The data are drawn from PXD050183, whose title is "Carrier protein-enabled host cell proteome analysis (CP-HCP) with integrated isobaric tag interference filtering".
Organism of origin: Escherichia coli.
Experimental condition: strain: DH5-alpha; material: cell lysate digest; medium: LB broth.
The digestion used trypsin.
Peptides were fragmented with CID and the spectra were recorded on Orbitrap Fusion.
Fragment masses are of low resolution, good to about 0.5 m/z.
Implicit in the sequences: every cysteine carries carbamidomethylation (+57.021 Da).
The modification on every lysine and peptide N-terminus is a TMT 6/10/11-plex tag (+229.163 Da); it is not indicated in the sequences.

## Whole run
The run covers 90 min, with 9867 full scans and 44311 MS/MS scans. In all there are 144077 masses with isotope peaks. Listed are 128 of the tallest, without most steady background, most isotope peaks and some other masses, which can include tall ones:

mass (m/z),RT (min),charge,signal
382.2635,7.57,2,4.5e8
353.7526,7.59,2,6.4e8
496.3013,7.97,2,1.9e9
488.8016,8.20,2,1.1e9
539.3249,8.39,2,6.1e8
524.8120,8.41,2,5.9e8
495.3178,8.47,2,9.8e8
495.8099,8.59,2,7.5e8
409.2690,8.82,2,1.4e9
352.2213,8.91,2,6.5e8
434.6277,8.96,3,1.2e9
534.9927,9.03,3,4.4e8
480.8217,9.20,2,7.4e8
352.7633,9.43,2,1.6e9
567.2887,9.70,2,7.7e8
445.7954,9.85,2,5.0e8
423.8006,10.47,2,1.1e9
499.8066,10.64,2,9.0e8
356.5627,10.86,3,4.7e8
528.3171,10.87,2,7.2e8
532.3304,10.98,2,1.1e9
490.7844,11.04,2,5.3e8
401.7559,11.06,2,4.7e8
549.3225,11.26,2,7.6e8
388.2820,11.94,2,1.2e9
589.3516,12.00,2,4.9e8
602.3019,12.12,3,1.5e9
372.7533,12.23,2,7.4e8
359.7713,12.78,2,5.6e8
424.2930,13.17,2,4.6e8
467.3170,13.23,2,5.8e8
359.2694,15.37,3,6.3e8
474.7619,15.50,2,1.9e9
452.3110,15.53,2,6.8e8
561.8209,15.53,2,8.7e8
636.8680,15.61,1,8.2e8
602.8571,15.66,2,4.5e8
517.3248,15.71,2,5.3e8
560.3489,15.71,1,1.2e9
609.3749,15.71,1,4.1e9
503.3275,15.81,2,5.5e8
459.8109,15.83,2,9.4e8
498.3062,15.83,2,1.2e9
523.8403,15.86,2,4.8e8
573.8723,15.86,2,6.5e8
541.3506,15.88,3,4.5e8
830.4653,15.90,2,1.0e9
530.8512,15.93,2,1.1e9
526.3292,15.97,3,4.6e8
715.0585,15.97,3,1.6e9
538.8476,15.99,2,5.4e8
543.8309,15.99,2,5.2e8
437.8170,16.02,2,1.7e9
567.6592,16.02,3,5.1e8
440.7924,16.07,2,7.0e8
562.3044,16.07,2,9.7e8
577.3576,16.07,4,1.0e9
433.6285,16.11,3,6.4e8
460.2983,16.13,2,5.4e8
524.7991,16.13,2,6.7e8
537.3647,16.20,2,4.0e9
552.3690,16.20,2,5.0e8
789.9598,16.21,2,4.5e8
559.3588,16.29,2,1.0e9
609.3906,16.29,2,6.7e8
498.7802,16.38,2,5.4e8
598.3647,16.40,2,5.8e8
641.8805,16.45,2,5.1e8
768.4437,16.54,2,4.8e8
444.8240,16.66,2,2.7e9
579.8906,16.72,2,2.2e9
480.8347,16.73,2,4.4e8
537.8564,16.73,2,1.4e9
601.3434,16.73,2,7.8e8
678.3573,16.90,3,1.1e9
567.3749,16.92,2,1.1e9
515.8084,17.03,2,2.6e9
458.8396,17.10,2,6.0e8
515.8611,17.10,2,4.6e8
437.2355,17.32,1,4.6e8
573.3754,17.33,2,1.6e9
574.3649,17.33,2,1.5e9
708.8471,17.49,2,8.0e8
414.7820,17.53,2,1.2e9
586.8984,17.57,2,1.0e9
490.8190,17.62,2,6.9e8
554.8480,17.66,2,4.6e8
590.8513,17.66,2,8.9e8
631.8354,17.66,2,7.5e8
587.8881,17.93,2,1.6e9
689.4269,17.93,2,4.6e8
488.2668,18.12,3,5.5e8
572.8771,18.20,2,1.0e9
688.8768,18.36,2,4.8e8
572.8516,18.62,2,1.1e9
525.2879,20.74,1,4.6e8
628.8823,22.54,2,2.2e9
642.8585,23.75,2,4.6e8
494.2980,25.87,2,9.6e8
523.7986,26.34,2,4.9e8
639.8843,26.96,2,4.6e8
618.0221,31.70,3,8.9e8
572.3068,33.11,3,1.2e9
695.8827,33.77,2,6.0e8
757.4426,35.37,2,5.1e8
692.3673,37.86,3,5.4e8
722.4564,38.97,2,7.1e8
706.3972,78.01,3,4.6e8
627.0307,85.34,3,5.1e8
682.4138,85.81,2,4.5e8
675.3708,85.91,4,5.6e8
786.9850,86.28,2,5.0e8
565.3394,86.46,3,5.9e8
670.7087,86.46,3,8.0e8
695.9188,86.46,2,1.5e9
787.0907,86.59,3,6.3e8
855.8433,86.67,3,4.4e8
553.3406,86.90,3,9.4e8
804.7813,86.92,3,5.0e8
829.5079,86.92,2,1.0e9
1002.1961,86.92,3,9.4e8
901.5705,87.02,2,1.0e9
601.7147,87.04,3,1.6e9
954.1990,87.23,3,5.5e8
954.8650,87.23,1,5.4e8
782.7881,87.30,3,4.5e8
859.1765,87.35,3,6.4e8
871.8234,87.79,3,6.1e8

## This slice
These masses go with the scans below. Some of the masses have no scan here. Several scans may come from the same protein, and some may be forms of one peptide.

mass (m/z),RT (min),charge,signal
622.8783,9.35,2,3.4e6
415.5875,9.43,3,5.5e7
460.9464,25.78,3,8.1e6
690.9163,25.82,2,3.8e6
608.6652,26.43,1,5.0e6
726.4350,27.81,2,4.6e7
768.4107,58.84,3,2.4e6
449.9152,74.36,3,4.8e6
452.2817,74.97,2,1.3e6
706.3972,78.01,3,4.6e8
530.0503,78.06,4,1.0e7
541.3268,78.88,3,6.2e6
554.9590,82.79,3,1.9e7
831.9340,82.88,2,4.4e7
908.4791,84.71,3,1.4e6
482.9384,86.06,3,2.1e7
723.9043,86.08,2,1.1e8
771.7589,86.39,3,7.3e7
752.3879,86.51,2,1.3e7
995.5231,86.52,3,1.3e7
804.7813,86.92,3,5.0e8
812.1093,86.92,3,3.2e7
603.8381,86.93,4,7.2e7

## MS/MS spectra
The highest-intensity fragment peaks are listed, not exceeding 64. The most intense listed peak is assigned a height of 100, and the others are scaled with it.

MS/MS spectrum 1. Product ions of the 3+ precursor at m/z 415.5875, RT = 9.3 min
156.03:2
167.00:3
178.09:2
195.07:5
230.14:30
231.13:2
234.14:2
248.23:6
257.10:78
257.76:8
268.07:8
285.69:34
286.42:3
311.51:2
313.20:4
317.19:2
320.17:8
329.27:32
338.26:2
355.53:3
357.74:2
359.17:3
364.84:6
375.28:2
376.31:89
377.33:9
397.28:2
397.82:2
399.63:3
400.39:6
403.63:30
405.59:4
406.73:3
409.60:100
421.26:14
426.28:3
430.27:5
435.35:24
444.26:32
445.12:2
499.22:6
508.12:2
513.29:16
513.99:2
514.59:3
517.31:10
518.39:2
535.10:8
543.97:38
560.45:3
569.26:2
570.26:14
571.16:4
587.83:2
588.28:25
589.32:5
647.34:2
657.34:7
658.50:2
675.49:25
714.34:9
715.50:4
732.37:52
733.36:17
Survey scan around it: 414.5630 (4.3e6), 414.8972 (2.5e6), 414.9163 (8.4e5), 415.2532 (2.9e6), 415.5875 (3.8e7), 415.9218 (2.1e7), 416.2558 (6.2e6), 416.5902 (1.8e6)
Candidate: SISASGHK
Confidence: almost certain, 99%
From: Glutamate decarboxylase beta (gadB, P69911) (or a close relative)
Peak annotations: y2^2 at 257.10; y3^2 or b4-H2O^2 at 285.69; b1 at 317.19; y4-H2O^2 at 320.17; y4^2 at 329.27; b5^2 at 338.26; y1-NH3 at 359.17; y5^2 at 364.84; y1 at 376.31; y1+i at 377.33; prec-H2O^3 at 409.60; b2 at 430.27; b7^2 at 435.35; b3-H2O at 499.22; y2 at 513.29; b3 at 517.31; b3+i at 518.39; y3 or b4-H2O at 570.26; b4 at 588.28; b4+i at 589.32; b5 at 675.49; b6-H2O at 714.34; b6-H2O+i at 715.50; b6 at 732.37; b6+i at 733.36

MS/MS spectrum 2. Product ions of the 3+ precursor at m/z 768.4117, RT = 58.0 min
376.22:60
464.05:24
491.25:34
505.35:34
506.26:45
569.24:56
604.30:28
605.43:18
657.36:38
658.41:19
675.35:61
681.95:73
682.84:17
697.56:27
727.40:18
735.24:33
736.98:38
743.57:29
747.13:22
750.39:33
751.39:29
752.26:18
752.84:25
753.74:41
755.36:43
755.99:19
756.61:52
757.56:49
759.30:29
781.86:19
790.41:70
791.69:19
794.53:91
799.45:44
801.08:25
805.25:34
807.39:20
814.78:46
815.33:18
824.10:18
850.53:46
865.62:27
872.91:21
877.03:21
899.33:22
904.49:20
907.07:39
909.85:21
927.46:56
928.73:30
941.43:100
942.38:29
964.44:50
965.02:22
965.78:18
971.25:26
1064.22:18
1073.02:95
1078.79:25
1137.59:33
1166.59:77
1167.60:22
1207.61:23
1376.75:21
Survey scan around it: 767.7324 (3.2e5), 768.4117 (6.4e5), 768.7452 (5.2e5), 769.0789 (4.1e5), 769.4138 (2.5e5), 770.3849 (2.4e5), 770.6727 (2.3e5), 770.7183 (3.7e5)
Candidate: TGNYEFPQPLHDALDK
Confidence: almost certain, 99%
From: Glutamate decarboxylase beta (gadB, P69911) (or a close relative)
Peak annotations: y1 at 376.22; y2 at 491.25; y8^2 at 569.24; y3 at 604.30; y4 at 675.35; y10^2 at 681.95; y11^2 at 755.36; y5 at 790.41; b12^2 at 814.78; b13^2 at 850.53; b14^2 at 907.07; y6 at 927.46; b6 at 941.43; b6+i at 942.38; b15^2 at 964.44; y8 at 1137.59; b8 at 1166.59; b8+i at 1167.60; b10 at 1376.75

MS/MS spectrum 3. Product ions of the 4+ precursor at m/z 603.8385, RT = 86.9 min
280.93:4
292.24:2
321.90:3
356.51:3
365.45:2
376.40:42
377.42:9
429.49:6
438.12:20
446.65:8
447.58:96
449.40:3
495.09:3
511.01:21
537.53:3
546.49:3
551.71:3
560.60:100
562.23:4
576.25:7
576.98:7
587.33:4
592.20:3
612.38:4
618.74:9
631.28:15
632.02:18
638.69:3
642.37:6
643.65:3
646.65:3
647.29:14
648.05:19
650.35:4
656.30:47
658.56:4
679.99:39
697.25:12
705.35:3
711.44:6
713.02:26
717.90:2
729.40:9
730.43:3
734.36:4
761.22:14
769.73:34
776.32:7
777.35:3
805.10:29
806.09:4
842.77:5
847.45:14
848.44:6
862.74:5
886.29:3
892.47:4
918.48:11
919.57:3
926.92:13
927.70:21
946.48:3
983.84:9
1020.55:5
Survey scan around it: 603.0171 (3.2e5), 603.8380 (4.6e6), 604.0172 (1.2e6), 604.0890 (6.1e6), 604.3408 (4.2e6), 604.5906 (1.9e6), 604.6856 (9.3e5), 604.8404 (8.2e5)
Candidate: VQNASYQVAAYLADEIAK
Confidence: almost certain, 99%
From: Glutamate decarboxylase beta (gadB, P69911) (or a close relative)
Peak annotations: y1 at 376.40; y1+i at 377.42; y2 at 447.58; b7^2 at 511.01; y3 at 560.60; b10^2 at 631.28; b4 at 642.37; y11^2 at 697.25; b11^2 at 713.02; b5 at 729.40; b5+i at 730.43; y12^2 at 761.22; b12^2 at 769.73; b13^2 at 805.10; y13^2 at 842.77; y14^2 at 886.29; b6 at 892.47; b15^2 at 926.92; b16^2 at 983.84; b7 at 1020.55

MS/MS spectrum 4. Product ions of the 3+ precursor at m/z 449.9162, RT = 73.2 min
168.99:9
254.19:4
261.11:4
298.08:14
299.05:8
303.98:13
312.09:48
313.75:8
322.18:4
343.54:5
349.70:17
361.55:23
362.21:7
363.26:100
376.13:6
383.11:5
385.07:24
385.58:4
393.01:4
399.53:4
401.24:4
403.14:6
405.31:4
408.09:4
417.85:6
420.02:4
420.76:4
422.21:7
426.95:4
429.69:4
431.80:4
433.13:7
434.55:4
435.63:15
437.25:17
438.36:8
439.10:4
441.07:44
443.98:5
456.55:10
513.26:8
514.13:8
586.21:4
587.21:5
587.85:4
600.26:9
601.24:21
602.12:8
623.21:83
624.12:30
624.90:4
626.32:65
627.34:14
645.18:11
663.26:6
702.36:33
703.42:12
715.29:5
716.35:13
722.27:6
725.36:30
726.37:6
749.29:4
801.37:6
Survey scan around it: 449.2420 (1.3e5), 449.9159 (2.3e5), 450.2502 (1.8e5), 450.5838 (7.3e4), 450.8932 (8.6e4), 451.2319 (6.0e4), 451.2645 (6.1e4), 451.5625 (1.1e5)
Candidate: APDIVWDFR
Confidence: almost certain, 98%
From: Glutamate decarboxylase beta (gadB, P69911) (or a close relative)
Peak annotations: y4^2 at 312.09; b4^2 at 313.75; y2 at 322.18; y5^2 at 361.55; b5^2 at 363.26; y3 at 437.25; b6^2 at 456.55; b3 at 513.26; b7^2 at 514.13; y4 at 623.21; y4+i at 624.12; b4 at 626.32; b4+i at 627.34; y5 at 722.27; b5 at 725.36; b5+i at 726.37

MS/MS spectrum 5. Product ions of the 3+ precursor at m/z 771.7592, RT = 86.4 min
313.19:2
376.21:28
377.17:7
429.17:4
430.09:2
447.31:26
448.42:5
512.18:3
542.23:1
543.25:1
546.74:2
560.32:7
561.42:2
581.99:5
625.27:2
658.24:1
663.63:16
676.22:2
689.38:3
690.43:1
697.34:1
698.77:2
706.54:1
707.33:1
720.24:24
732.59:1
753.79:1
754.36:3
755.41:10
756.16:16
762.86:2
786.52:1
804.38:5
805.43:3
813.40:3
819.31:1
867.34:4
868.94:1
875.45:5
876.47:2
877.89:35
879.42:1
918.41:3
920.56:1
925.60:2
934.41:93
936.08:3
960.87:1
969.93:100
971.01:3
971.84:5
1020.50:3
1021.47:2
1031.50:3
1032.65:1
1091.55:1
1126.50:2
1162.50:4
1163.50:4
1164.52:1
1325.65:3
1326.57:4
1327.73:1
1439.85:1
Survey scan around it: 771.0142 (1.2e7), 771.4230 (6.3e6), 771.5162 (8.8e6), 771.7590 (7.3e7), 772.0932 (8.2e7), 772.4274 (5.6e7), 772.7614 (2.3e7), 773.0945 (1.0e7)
Compared with scan 3, the neutral mass is about 99.07 Da lighter. Shared peaks include that scan's y1, y2 and y3. Moved by the same mass, divided by the ion's charge: that scan's b10^2 to 581.99 (b9^2 here), b11^2 to 663.63 (b10^2 here), b12^2 to 720.24 (b11^2 here), b13^2 to 755.41 (b12^2 here), b16^2 to 934.41 (b15^2 here).
Candidate: QNASYQVAAYLADEIAK
Confidence: almost certain, 99%
From: Glutamate decarboxylase beta (gadB, P69911) (or a close relative)
Peak annotations: y1 at 376.21; y1+i at 377.17; y2 at 447.31; y2+i at 448.42; y3 at 560.32; y3+i at 561.42; b9^2 at 581.99; b10^2 at 663.63; y4 at 689.38; y4+i at 690.43; b11^2 at 720.24; b12^2 at 755.41; y5 at 804.38; y5+i at 805.43; b13^2 at 813.40; y6 at 875.45; y6+i at 876.47; b14^2 at 877.89; b15^2 at 934.41; b16^2 at 969.93; b7 at 1020.50; b7+i at 1021.47; b8 at 1091.55; b9 at 1162.50; b10 at 1325.65

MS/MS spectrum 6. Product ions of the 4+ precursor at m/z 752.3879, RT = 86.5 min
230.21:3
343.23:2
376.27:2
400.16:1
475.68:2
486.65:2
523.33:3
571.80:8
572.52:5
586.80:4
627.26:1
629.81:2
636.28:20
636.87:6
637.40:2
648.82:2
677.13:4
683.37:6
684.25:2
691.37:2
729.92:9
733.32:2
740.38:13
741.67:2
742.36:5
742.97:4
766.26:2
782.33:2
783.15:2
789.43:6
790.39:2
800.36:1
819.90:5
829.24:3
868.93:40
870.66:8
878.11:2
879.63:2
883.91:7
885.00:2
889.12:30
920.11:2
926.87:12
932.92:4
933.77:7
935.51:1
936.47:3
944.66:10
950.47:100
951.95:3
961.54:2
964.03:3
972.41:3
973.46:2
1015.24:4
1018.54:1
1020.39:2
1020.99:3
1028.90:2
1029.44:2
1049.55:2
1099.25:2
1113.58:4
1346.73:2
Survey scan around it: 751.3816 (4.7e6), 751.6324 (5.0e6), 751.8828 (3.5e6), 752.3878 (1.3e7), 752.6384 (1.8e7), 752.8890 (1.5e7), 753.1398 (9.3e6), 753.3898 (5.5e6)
Candidate: unidentified

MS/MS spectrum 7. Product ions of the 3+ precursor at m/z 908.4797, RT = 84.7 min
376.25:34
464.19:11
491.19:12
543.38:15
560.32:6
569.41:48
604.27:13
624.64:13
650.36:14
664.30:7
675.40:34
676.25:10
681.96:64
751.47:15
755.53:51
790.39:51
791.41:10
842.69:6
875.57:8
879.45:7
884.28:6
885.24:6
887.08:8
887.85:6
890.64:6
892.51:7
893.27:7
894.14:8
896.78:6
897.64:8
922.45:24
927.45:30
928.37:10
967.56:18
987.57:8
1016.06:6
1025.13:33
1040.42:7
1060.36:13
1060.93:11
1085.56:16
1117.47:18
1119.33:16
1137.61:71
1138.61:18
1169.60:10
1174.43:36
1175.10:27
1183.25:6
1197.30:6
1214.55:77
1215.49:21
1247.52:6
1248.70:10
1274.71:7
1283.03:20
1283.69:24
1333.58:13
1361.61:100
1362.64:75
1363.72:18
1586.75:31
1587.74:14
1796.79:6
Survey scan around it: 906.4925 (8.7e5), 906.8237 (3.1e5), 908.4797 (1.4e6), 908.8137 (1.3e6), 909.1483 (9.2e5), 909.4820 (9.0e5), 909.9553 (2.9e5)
Against scan 2, this peptide measures about 420.20 Da heavier. Shared peaks include scan 2's y3, y4, y5, y6, y8, y8^2, y10^2 and y11^2. Shifted by that mass, divided by the ion's charge: scan 2's b6 to 1361.61 (b10 here), b8 to 1586.75 (b12 here), b10 to 1796.79 (b14 here), b12^2 to 1025.13 (b16^2 here), b13^2 to 1060.36 (b17^2 here).
Candidate: GVTYTGNYEFPQPLHDALDK
Confidence: almost certain, 99%
From: Glutamate decarboxylase beta (gadB, P69911) (or a close relative)
Peak annotations: y1 at 376.25; y6^2 at 464.19; y2 at 491.19; b8^2 at 543.38; y8^2 at 569.41; y3 at 604.27; b4 at 650.36; y4 at 675.40; y4+i at 676.25; y10^2 at 681.96; b5 at 751.47; y11^2 at 755.53; y5 at 790.39; y5+i at 791.41; b13^2 at 842.69; y13-H2O^2 at 892.51; b7 at 922.45; y6 at 927.45; y6+i at 928.37; b15^2 at 967.56; b16-H2O^2 at 1016.06; b16^2 at 1025.13; y7 at 1040.42; b17^2 at 1060.36; b8 at 1085.56; b18^2 at 1117.47; y17^2 at 1119.33; y8 at 1137.61; y8+i at 1138.61; y18^2 at 1169.60; b19^2 at 1174.43; b9 at 1214.55; b9+i at 1215.49; y9-H2O at 1247.52; y9-NH3 at 1248.70; b10 at 1361.61; b12 at 1586.75; b12+i at 1587.74; b14 at 1796.79

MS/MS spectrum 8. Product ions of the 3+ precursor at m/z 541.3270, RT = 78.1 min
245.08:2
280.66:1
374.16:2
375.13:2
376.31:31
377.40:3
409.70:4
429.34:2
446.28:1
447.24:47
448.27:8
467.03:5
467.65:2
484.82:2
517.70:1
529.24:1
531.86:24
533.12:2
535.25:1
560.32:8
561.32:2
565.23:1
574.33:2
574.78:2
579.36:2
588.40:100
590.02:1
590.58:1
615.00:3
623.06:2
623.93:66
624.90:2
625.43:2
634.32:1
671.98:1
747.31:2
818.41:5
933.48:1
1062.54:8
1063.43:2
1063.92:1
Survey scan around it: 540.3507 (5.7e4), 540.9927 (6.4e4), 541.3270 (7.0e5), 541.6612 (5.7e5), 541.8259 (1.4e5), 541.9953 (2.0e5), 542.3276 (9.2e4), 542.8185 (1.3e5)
Relative to scan 5, the neutral mass is about 691.30 Da lighter. Shared peaks include scan 5's y1, y2 and y3. Shifted by that mass, divided by the ion's charge: scan 5's b11^2 to 374.16 (b5^2 here), b12^2 to 409.70 (b6^2 here), b14^2 to 531.86 (b8^2 here), b15^2 to 588.40 (b9^2 here), b16^2 to 623.93 (b10^2 here).
Candidate: VAAYLADEIAK
Confidence: almost certain, 99%
From: Glutamate decarboxylase beta (gadB, P69911) (or a close relative)
Peak annotations: b5^2 at 374.16; y1 at 376.31; y1+i at 377.40; b6^2 at 409.70; y2 at 447.24; y2+i at 448.27; b8^2 at 531.86; y3 at 560.32; y3+i at 561.32; b9-H2O^2 at 579.36; b9^2 at 588.40; b10-H2O^2 at 615.00; b10^2 at 623.93; b6 at 818.41; b7 at 933.48; b8 at 1062.54; b8+i at 1063.43

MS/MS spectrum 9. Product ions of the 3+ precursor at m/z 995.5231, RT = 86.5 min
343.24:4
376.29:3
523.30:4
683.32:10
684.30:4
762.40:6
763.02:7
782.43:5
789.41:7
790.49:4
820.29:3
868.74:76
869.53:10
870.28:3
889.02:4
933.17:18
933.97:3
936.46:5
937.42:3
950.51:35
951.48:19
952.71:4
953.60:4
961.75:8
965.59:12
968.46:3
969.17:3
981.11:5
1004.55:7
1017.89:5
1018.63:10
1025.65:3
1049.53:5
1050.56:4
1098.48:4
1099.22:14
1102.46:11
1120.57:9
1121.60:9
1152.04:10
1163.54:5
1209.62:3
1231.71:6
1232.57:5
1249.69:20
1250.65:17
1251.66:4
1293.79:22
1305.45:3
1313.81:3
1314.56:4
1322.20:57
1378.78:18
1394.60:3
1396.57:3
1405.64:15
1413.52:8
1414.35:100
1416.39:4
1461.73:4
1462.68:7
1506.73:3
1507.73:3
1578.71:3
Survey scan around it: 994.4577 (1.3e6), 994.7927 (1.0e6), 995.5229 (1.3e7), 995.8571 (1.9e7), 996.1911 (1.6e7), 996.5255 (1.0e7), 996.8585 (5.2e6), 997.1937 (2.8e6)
Candidate: LGPYEFICTGRPDEGIPAVCFK
Confidence: almost certain, 99%
From: Glutamate decarboxylase beta (gadB, P69911) (or a close relative)
Peak annotations: b1 at 343.24; y1 at 376.29; y2 at 523.30; y3 at 683.32; y3+i at 684.30; b11^2 at 762.40; y4 at 782.43; b5 at 789.41; b5+i at 790.49; b13^2 at 868.74; b14^2 at 933.17; b6 at 936.46; b6+i at 937.42; y6 at 950.51; y6+i at 951.48; y15^2 at 968.46; b7 at 1049.53; y17^2 at 1098.48; b18^2 or y8-H2O at 1102.46; y8 at 1120.57; b19^2 at 1152.04; b8 at 1209.62; y9 at 1249.69; y9+i at 1250.65; y11 at 1461.73; b11-NH3 at 1506.73; b11-NH3+i at 1507.73

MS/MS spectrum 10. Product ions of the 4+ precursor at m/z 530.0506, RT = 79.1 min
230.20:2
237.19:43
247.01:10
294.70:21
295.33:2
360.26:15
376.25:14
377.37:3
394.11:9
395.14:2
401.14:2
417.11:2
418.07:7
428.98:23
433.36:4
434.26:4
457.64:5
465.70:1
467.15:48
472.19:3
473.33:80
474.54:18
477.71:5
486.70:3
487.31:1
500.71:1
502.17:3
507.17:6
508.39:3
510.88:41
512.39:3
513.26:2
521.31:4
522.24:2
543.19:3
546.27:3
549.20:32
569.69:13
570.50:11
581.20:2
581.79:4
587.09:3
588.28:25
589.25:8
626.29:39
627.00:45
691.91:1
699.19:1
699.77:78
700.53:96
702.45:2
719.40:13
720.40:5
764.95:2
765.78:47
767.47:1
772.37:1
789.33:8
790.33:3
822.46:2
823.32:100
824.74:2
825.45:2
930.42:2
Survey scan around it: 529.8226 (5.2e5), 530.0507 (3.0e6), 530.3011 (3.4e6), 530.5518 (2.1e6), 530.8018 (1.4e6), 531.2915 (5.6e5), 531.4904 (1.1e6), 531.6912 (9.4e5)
Candidate: EIPMRPGQLFMDPK
Confidence: almost certain, 99%
From: Glutamate decarboxylase beta (gadB, P69911) (or a close relative)
Peak annotations: y3^2 at 294.70; y4^2 at 360.26; y1 at 376.25; y1+i at 377.37; b5^2 at 428.98; b2 at 472.19; y2 at 473.33; b8^2 at 569.69; y3 at 588.28; y3+i at 589.25; b9^2 at 626.29; b10^2 at 699.77; y4-NH3 at 702.45; y4 at 719.40; y4+i at 720.40; b11^2 at 765.78; y12^2 or b12^2 at 823.32

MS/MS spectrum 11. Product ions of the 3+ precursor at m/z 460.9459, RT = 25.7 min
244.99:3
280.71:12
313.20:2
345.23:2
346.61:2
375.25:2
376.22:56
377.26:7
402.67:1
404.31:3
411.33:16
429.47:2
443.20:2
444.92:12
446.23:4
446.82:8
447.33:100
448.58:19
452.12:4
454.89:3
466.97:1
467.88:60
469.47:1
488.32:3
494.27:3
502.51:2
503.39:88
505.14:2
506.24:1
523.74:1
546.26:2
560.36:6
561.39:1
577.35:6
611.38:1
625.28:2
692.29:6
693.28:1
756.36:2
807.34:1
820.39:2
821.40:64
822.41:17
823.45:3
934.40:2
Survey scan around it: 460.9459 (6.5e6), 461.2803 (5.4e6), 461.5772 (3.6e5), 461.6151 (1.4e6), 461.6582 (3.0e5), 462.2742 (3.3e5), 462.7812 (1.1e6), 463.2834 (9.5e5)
Relative to scan 8, the neutral mass is about 241.14 Da lighter. Recurring here: that scan's y1, y2 and y3. Moved by the same mass, divided by the ion's charge: scan 8's b6 to 577.35 (b3 here), b7 to 692.29 (b4 here), b8 to 821.40 (b5 here), b8^2 to 411.33 (b5^2 here), b9^2 to 467.88 (b6^2 here).
Candidate: YLADEIAK
Confidence: almost certain, 99%
From: Glutamate decarboxylase beta (gadB, P69911) (or a close relative)
Peak annotations: y3^2 at 280.71; b4^2 at 346.61; y1 at 376.22; y1+i at 377.26; b5^2 at 411.33; y2 at 447.33; b6^2 at 467.88; b2-H2O at 488.32; b7-H2O^2 at 494.27; b7^2 at 503.39; y3 at 560.36; y3+i at 561.39; b3 at 577.35; b4 at 692.29; b4+i at 693.28; b5 at 821.40; b5+i at 822.41; b6 at 934.40

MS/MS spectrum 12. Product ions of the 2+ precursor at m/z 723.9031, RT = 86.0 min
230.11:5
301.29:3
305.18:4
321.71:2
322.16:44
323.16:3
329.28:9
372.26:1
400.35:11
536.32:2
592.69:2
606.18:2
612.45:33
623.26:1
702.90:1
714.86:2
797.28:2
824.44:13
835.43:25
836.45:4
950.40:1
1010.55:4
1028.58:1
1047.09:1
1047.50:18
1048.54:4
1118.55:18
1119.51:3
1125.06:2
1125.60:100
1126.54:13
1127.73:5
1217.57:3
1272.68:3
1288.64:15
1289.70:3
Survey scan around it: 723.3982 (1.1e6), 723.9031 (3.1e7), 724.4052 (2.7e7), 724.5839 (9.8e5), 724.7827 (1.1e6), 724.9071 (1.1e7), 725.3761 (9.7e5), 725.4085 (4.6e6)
Against scan 4, this peptide measures about 99.06 Da heavier. Recurring here: that scan's y2 and y4. Moved by the same mass: scan 4's b3 to 612.45 (b4 here), b5 to 824.44 (b6 here).
Candidate: VAPDIVWDFR
Confidence: almost certain, 99%
From: Glutamate decarboxylase beta (gadB, P69911) (or a close relative)
Peak annotations: a1 at 301.29; y2-NH3 at 305.18; y2 at 322.16; b1 at 329.28; a2 at 372.26; b2 at 400.35; y4-NH3 at 606.18; b4 at 612.45; y4 at 623.26; prec-H2O^2 at 714.86; b6 at 824.44; y6 at 835.43; y6+i at 836.45; b7 at 1010.55; y8 at 1047.50; y8+i at 1048.54; y9 at 1118.55; y9+i at 1119.51; b8 at 1125.60; b8+i at 1126.54; b9 at 1272.68

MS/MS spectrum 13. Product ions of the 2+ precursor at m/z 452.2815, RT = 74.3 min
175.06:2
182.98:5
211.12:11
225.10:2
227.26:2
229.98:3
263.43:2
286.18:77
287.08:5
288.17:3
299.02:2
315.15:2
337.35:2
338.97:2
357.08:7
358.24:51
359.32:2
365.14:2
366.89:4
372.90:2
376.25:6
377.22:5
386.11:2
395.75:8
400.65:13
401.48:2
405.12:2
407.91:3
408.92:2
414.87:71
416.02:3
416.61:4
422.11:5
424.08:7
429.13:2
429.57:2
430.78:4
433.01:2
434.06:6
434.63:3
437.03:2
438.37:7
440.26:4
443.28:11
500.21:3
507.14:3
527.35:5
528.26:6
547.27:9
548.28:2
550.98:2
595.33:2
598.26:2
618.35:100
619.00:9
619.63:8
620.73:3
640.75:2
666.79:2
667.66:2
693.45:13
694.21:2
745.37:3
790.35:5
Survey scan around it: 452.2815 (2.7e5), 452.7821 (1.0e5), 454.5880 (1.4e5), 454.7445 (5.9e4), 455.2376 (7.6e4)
Candidate: FGLAPLG
Confidence: highly likely, 85%
From: Glutamate decarboxylase beta (gadB, P69911) (or a close relative)
Peak annotations: y3 at 286.18; b1 at 377.22; prec-H2O^2 at 443.28; y6 at 527.35; b3 at 547.27; b3+i at 548.28; b4 at 618.35

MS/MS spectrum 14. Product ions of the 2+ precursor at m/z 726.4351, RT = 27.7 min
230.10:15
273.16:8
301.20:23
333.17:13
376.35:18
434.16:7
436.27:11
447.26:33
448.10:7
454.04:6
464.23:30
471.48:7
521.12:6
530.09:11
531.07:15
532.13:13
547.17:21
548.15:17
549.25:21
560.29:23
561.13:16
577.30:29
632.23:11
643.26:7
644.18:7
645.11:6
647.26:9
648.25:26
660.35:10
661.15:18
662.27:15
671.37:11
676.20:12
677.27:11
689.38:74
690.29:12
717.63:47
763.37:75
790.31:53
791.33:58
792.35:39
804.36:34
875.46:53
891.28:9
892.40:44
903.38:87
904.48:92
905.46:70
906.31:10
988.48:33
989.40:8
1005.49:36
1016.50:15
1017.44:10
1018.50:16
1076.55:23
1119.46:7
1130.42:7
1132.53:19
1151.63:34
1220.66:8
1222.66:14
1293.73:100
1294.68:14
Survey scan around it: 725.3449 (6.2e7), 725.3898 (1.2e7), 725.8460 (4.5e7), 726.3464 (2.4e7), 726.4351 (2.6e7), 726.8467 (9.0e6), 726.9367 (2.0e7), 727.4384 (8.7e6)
Compared with scan 11, this peptide measures about 71.04 Da heavier. The peaks in common include that scan's y1, y2 and y3. Moved by the same mass: that scan's b3 to 648.25 (b4 here), b4 to 763.37 (b5 here), b5 to 892.40 (b6 here), b6 to 1005.49 (b7 here).
Candidate: AYLADEIAK
Confidence: almost certain, 99%
From: Glutamate decarboxylase beta (gadB, P69911) (or a close relative)
Peak annotations: a1 at 273.16; b1 at 301.20; y1 at 376.35; a2 at 436.27; y2 at 447.26; y2+i at 448.10; b2 at 464.23; a3 at 549.25; y3 at 560.29; b3 at 577.30; b4 at 648.25; y4-H2O at 671.37; y4 at 689.38; y4+i at 690.29; prec-H2O^2 at 717.63; b5 at 763.37; y5 at 804.36; y6 at 875.46; b6 at 892.40; y7 at 988.48; y7+i at 989.40; b7 at 1005.49; b8 at 1076.55; y8 at 1151.63

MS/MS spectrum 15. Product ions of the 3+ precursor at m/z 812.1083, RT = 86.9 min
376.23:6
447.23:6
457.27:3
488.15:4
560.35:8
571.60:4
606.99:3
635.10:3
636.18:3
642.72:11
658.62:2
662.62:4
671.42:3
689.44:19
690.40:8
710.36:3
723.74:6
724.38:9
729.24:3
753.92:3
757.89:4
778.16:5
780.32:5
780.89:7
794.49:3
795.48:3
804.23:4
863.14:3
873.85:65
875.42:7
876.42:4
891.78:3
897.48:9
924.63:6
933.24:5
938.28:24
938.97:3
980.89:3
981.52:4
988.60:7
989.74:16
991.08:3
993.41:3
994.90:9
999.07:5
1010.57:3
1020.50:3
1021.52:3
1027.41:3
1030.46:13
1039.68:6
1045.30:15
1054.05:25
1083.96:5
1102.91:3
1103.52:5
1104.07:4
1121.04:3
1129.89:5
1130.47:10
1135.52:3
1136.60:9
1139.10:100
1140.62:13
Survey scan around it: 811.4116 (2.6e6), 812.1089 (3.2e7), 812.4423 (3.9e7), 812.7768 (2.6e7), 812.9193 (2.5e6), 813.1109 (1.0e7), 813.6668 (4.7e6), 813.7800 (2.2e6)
Compared with scan 3, the neutral mass is about 21.98 Da heavier. The peaks in common include that scan's b7, y1, y2 and y3. Shifted by that mass, divided by the ion's charge: that scan's b15^2 to 938.28, b16^2 to 994.90.
Candidate: VQNASYQVAAYLADEIAK with a sodium ion in place of a proton (+21.982 Da) (unlocalised)
Confidence: highly likely, 90%
From: Glutamate decarboxylase beta (gadB, P69911) (or a close relative)
Peak annotations: y1 at 376.23; y2 at 447.23; b2 at 457.27; y3 at 560.35; y4-H2O at 671.42; y4 at 689.44; y4+i at 690.40; b14^2 at 873.85; b6-NH3 at 875.42; b6-NH3+i at 876.42; y6 at 897.48; b15^2 at 938.28; y16^2 at 989.74; b16^2 at 994.90; y7 at 1010.57; b7 at 1020.50; b17^2 at 1030.46

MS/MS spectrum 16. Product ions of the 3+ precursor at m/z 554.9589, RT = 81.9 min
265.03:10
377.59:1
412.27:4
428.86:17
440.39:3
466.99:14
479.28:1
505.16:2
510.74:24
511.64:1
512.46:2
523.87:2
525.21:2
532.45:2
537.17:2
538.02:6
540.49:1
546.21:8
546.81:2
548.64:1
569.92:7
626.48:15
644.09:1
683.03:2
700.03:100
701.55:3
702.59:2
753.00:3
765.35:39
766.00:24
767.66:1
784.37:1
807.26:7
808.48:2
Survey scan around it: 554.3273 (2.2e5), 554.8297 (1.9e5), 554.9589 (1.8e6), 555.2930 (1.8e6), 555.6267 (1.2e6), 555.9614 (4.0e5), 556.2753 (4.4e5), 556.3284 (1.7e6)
Against scan 10, this peptide measures about 454.32 Da lighter. Shared peaks include scan 10's b5^2, b8^2, b9^2, b10^2 and b11^2. Moved by the same mass: scan 10's y4 to 265.03 (y2 here).
Candidate: EIPMRPGQLFMD
Confidence: almost certain, 99%
From: Glutamate decarboxylase beta (gadB, P69911) (or a close relative)
Peak annotations: y2 at 265.03; y3 at 412.27; b5^2 at 428.86; y4 at 525.21; b8^2 at 569.92; b9^2 at 626.48; b10^2 at 700.03; b11^2 at 765.35; y7 at 807.26

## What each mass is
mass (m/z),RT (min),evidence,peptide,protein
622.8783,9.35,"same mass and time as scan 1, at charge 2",SISASGHK,gadB (or a close relative)
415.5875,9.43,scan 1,SISASGHK,gadB (or a close relative)
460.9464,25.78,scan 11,YLADEIAK,gadB (or a close relative)
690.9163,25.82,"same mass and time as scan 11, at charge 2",YLADEIAK,gadB (or a close relative)
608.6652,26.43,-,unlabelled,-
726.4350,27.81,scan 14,AYLADEIAK,gadB (or a close relative)
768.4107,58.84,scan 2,TGNYEFPQPLHDALDK,gadB (or a close relative)
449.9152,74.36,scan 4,APDIVWDFR,gadB (or a close relative)
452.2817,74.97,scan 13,FGLAPLG,gadB (or a close relative)
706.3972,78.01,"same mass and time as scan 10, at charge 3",EIPMRPGQLFMDPK,gadB (or a close relative)
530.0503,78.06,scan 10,EIPMRPGQLFMDPK,gadB (or a close relative)
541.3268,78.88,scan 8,VAAYLADEIAK,gadB (or a close relative)
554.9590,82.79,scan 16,EIPMRPGQLFMD,gadB (or a close relative)
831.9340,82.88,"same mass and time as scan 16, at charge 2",EIPMRPGQLFMD,gadB (or a close relative)
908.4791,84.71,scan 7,GVTYTGNYEFPQPLHDALDK,gadB (or a close relative)
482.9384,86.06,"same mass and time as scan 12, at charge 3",VAPDIVWDFR,gadB (or a close relative)
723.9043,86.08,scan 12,VAPDIVWDFR,gadB (or a close relative)
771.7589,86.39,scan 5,QNASYQVAAYLADEIAK,gadB (or a close relative)
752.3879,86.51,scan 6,unlabelled,-
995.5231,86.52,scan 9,LGPYEFICTGRPDEGIPAVCFK,gadB (or a close relative)
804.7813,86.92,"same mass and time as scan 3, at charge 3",VQNASYQVAAYLADEIAK,gadB (or a close relative)
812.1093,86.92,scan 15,VQNASYQVAAYLADEIAK with a sodium ion in place of a proton (+21.982 Da); the site is not settled,gadB (or a close relative)
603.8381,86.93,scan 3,VQNASYQVAAYLADEIAK,gadB (or a close relative)

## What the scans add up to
- Scans 1, 2, 3, 4, 5, 7, 8, 9, 10, 11, 12, 13, 14, 15 and 16: 14 peptides of Glutamate decarboxylase beta (gadB, P69911). These scans cover residues 179-192, 210-229, 254-263, 269-283 and 342-381 of its 466 residues. Each could also come from a close relative.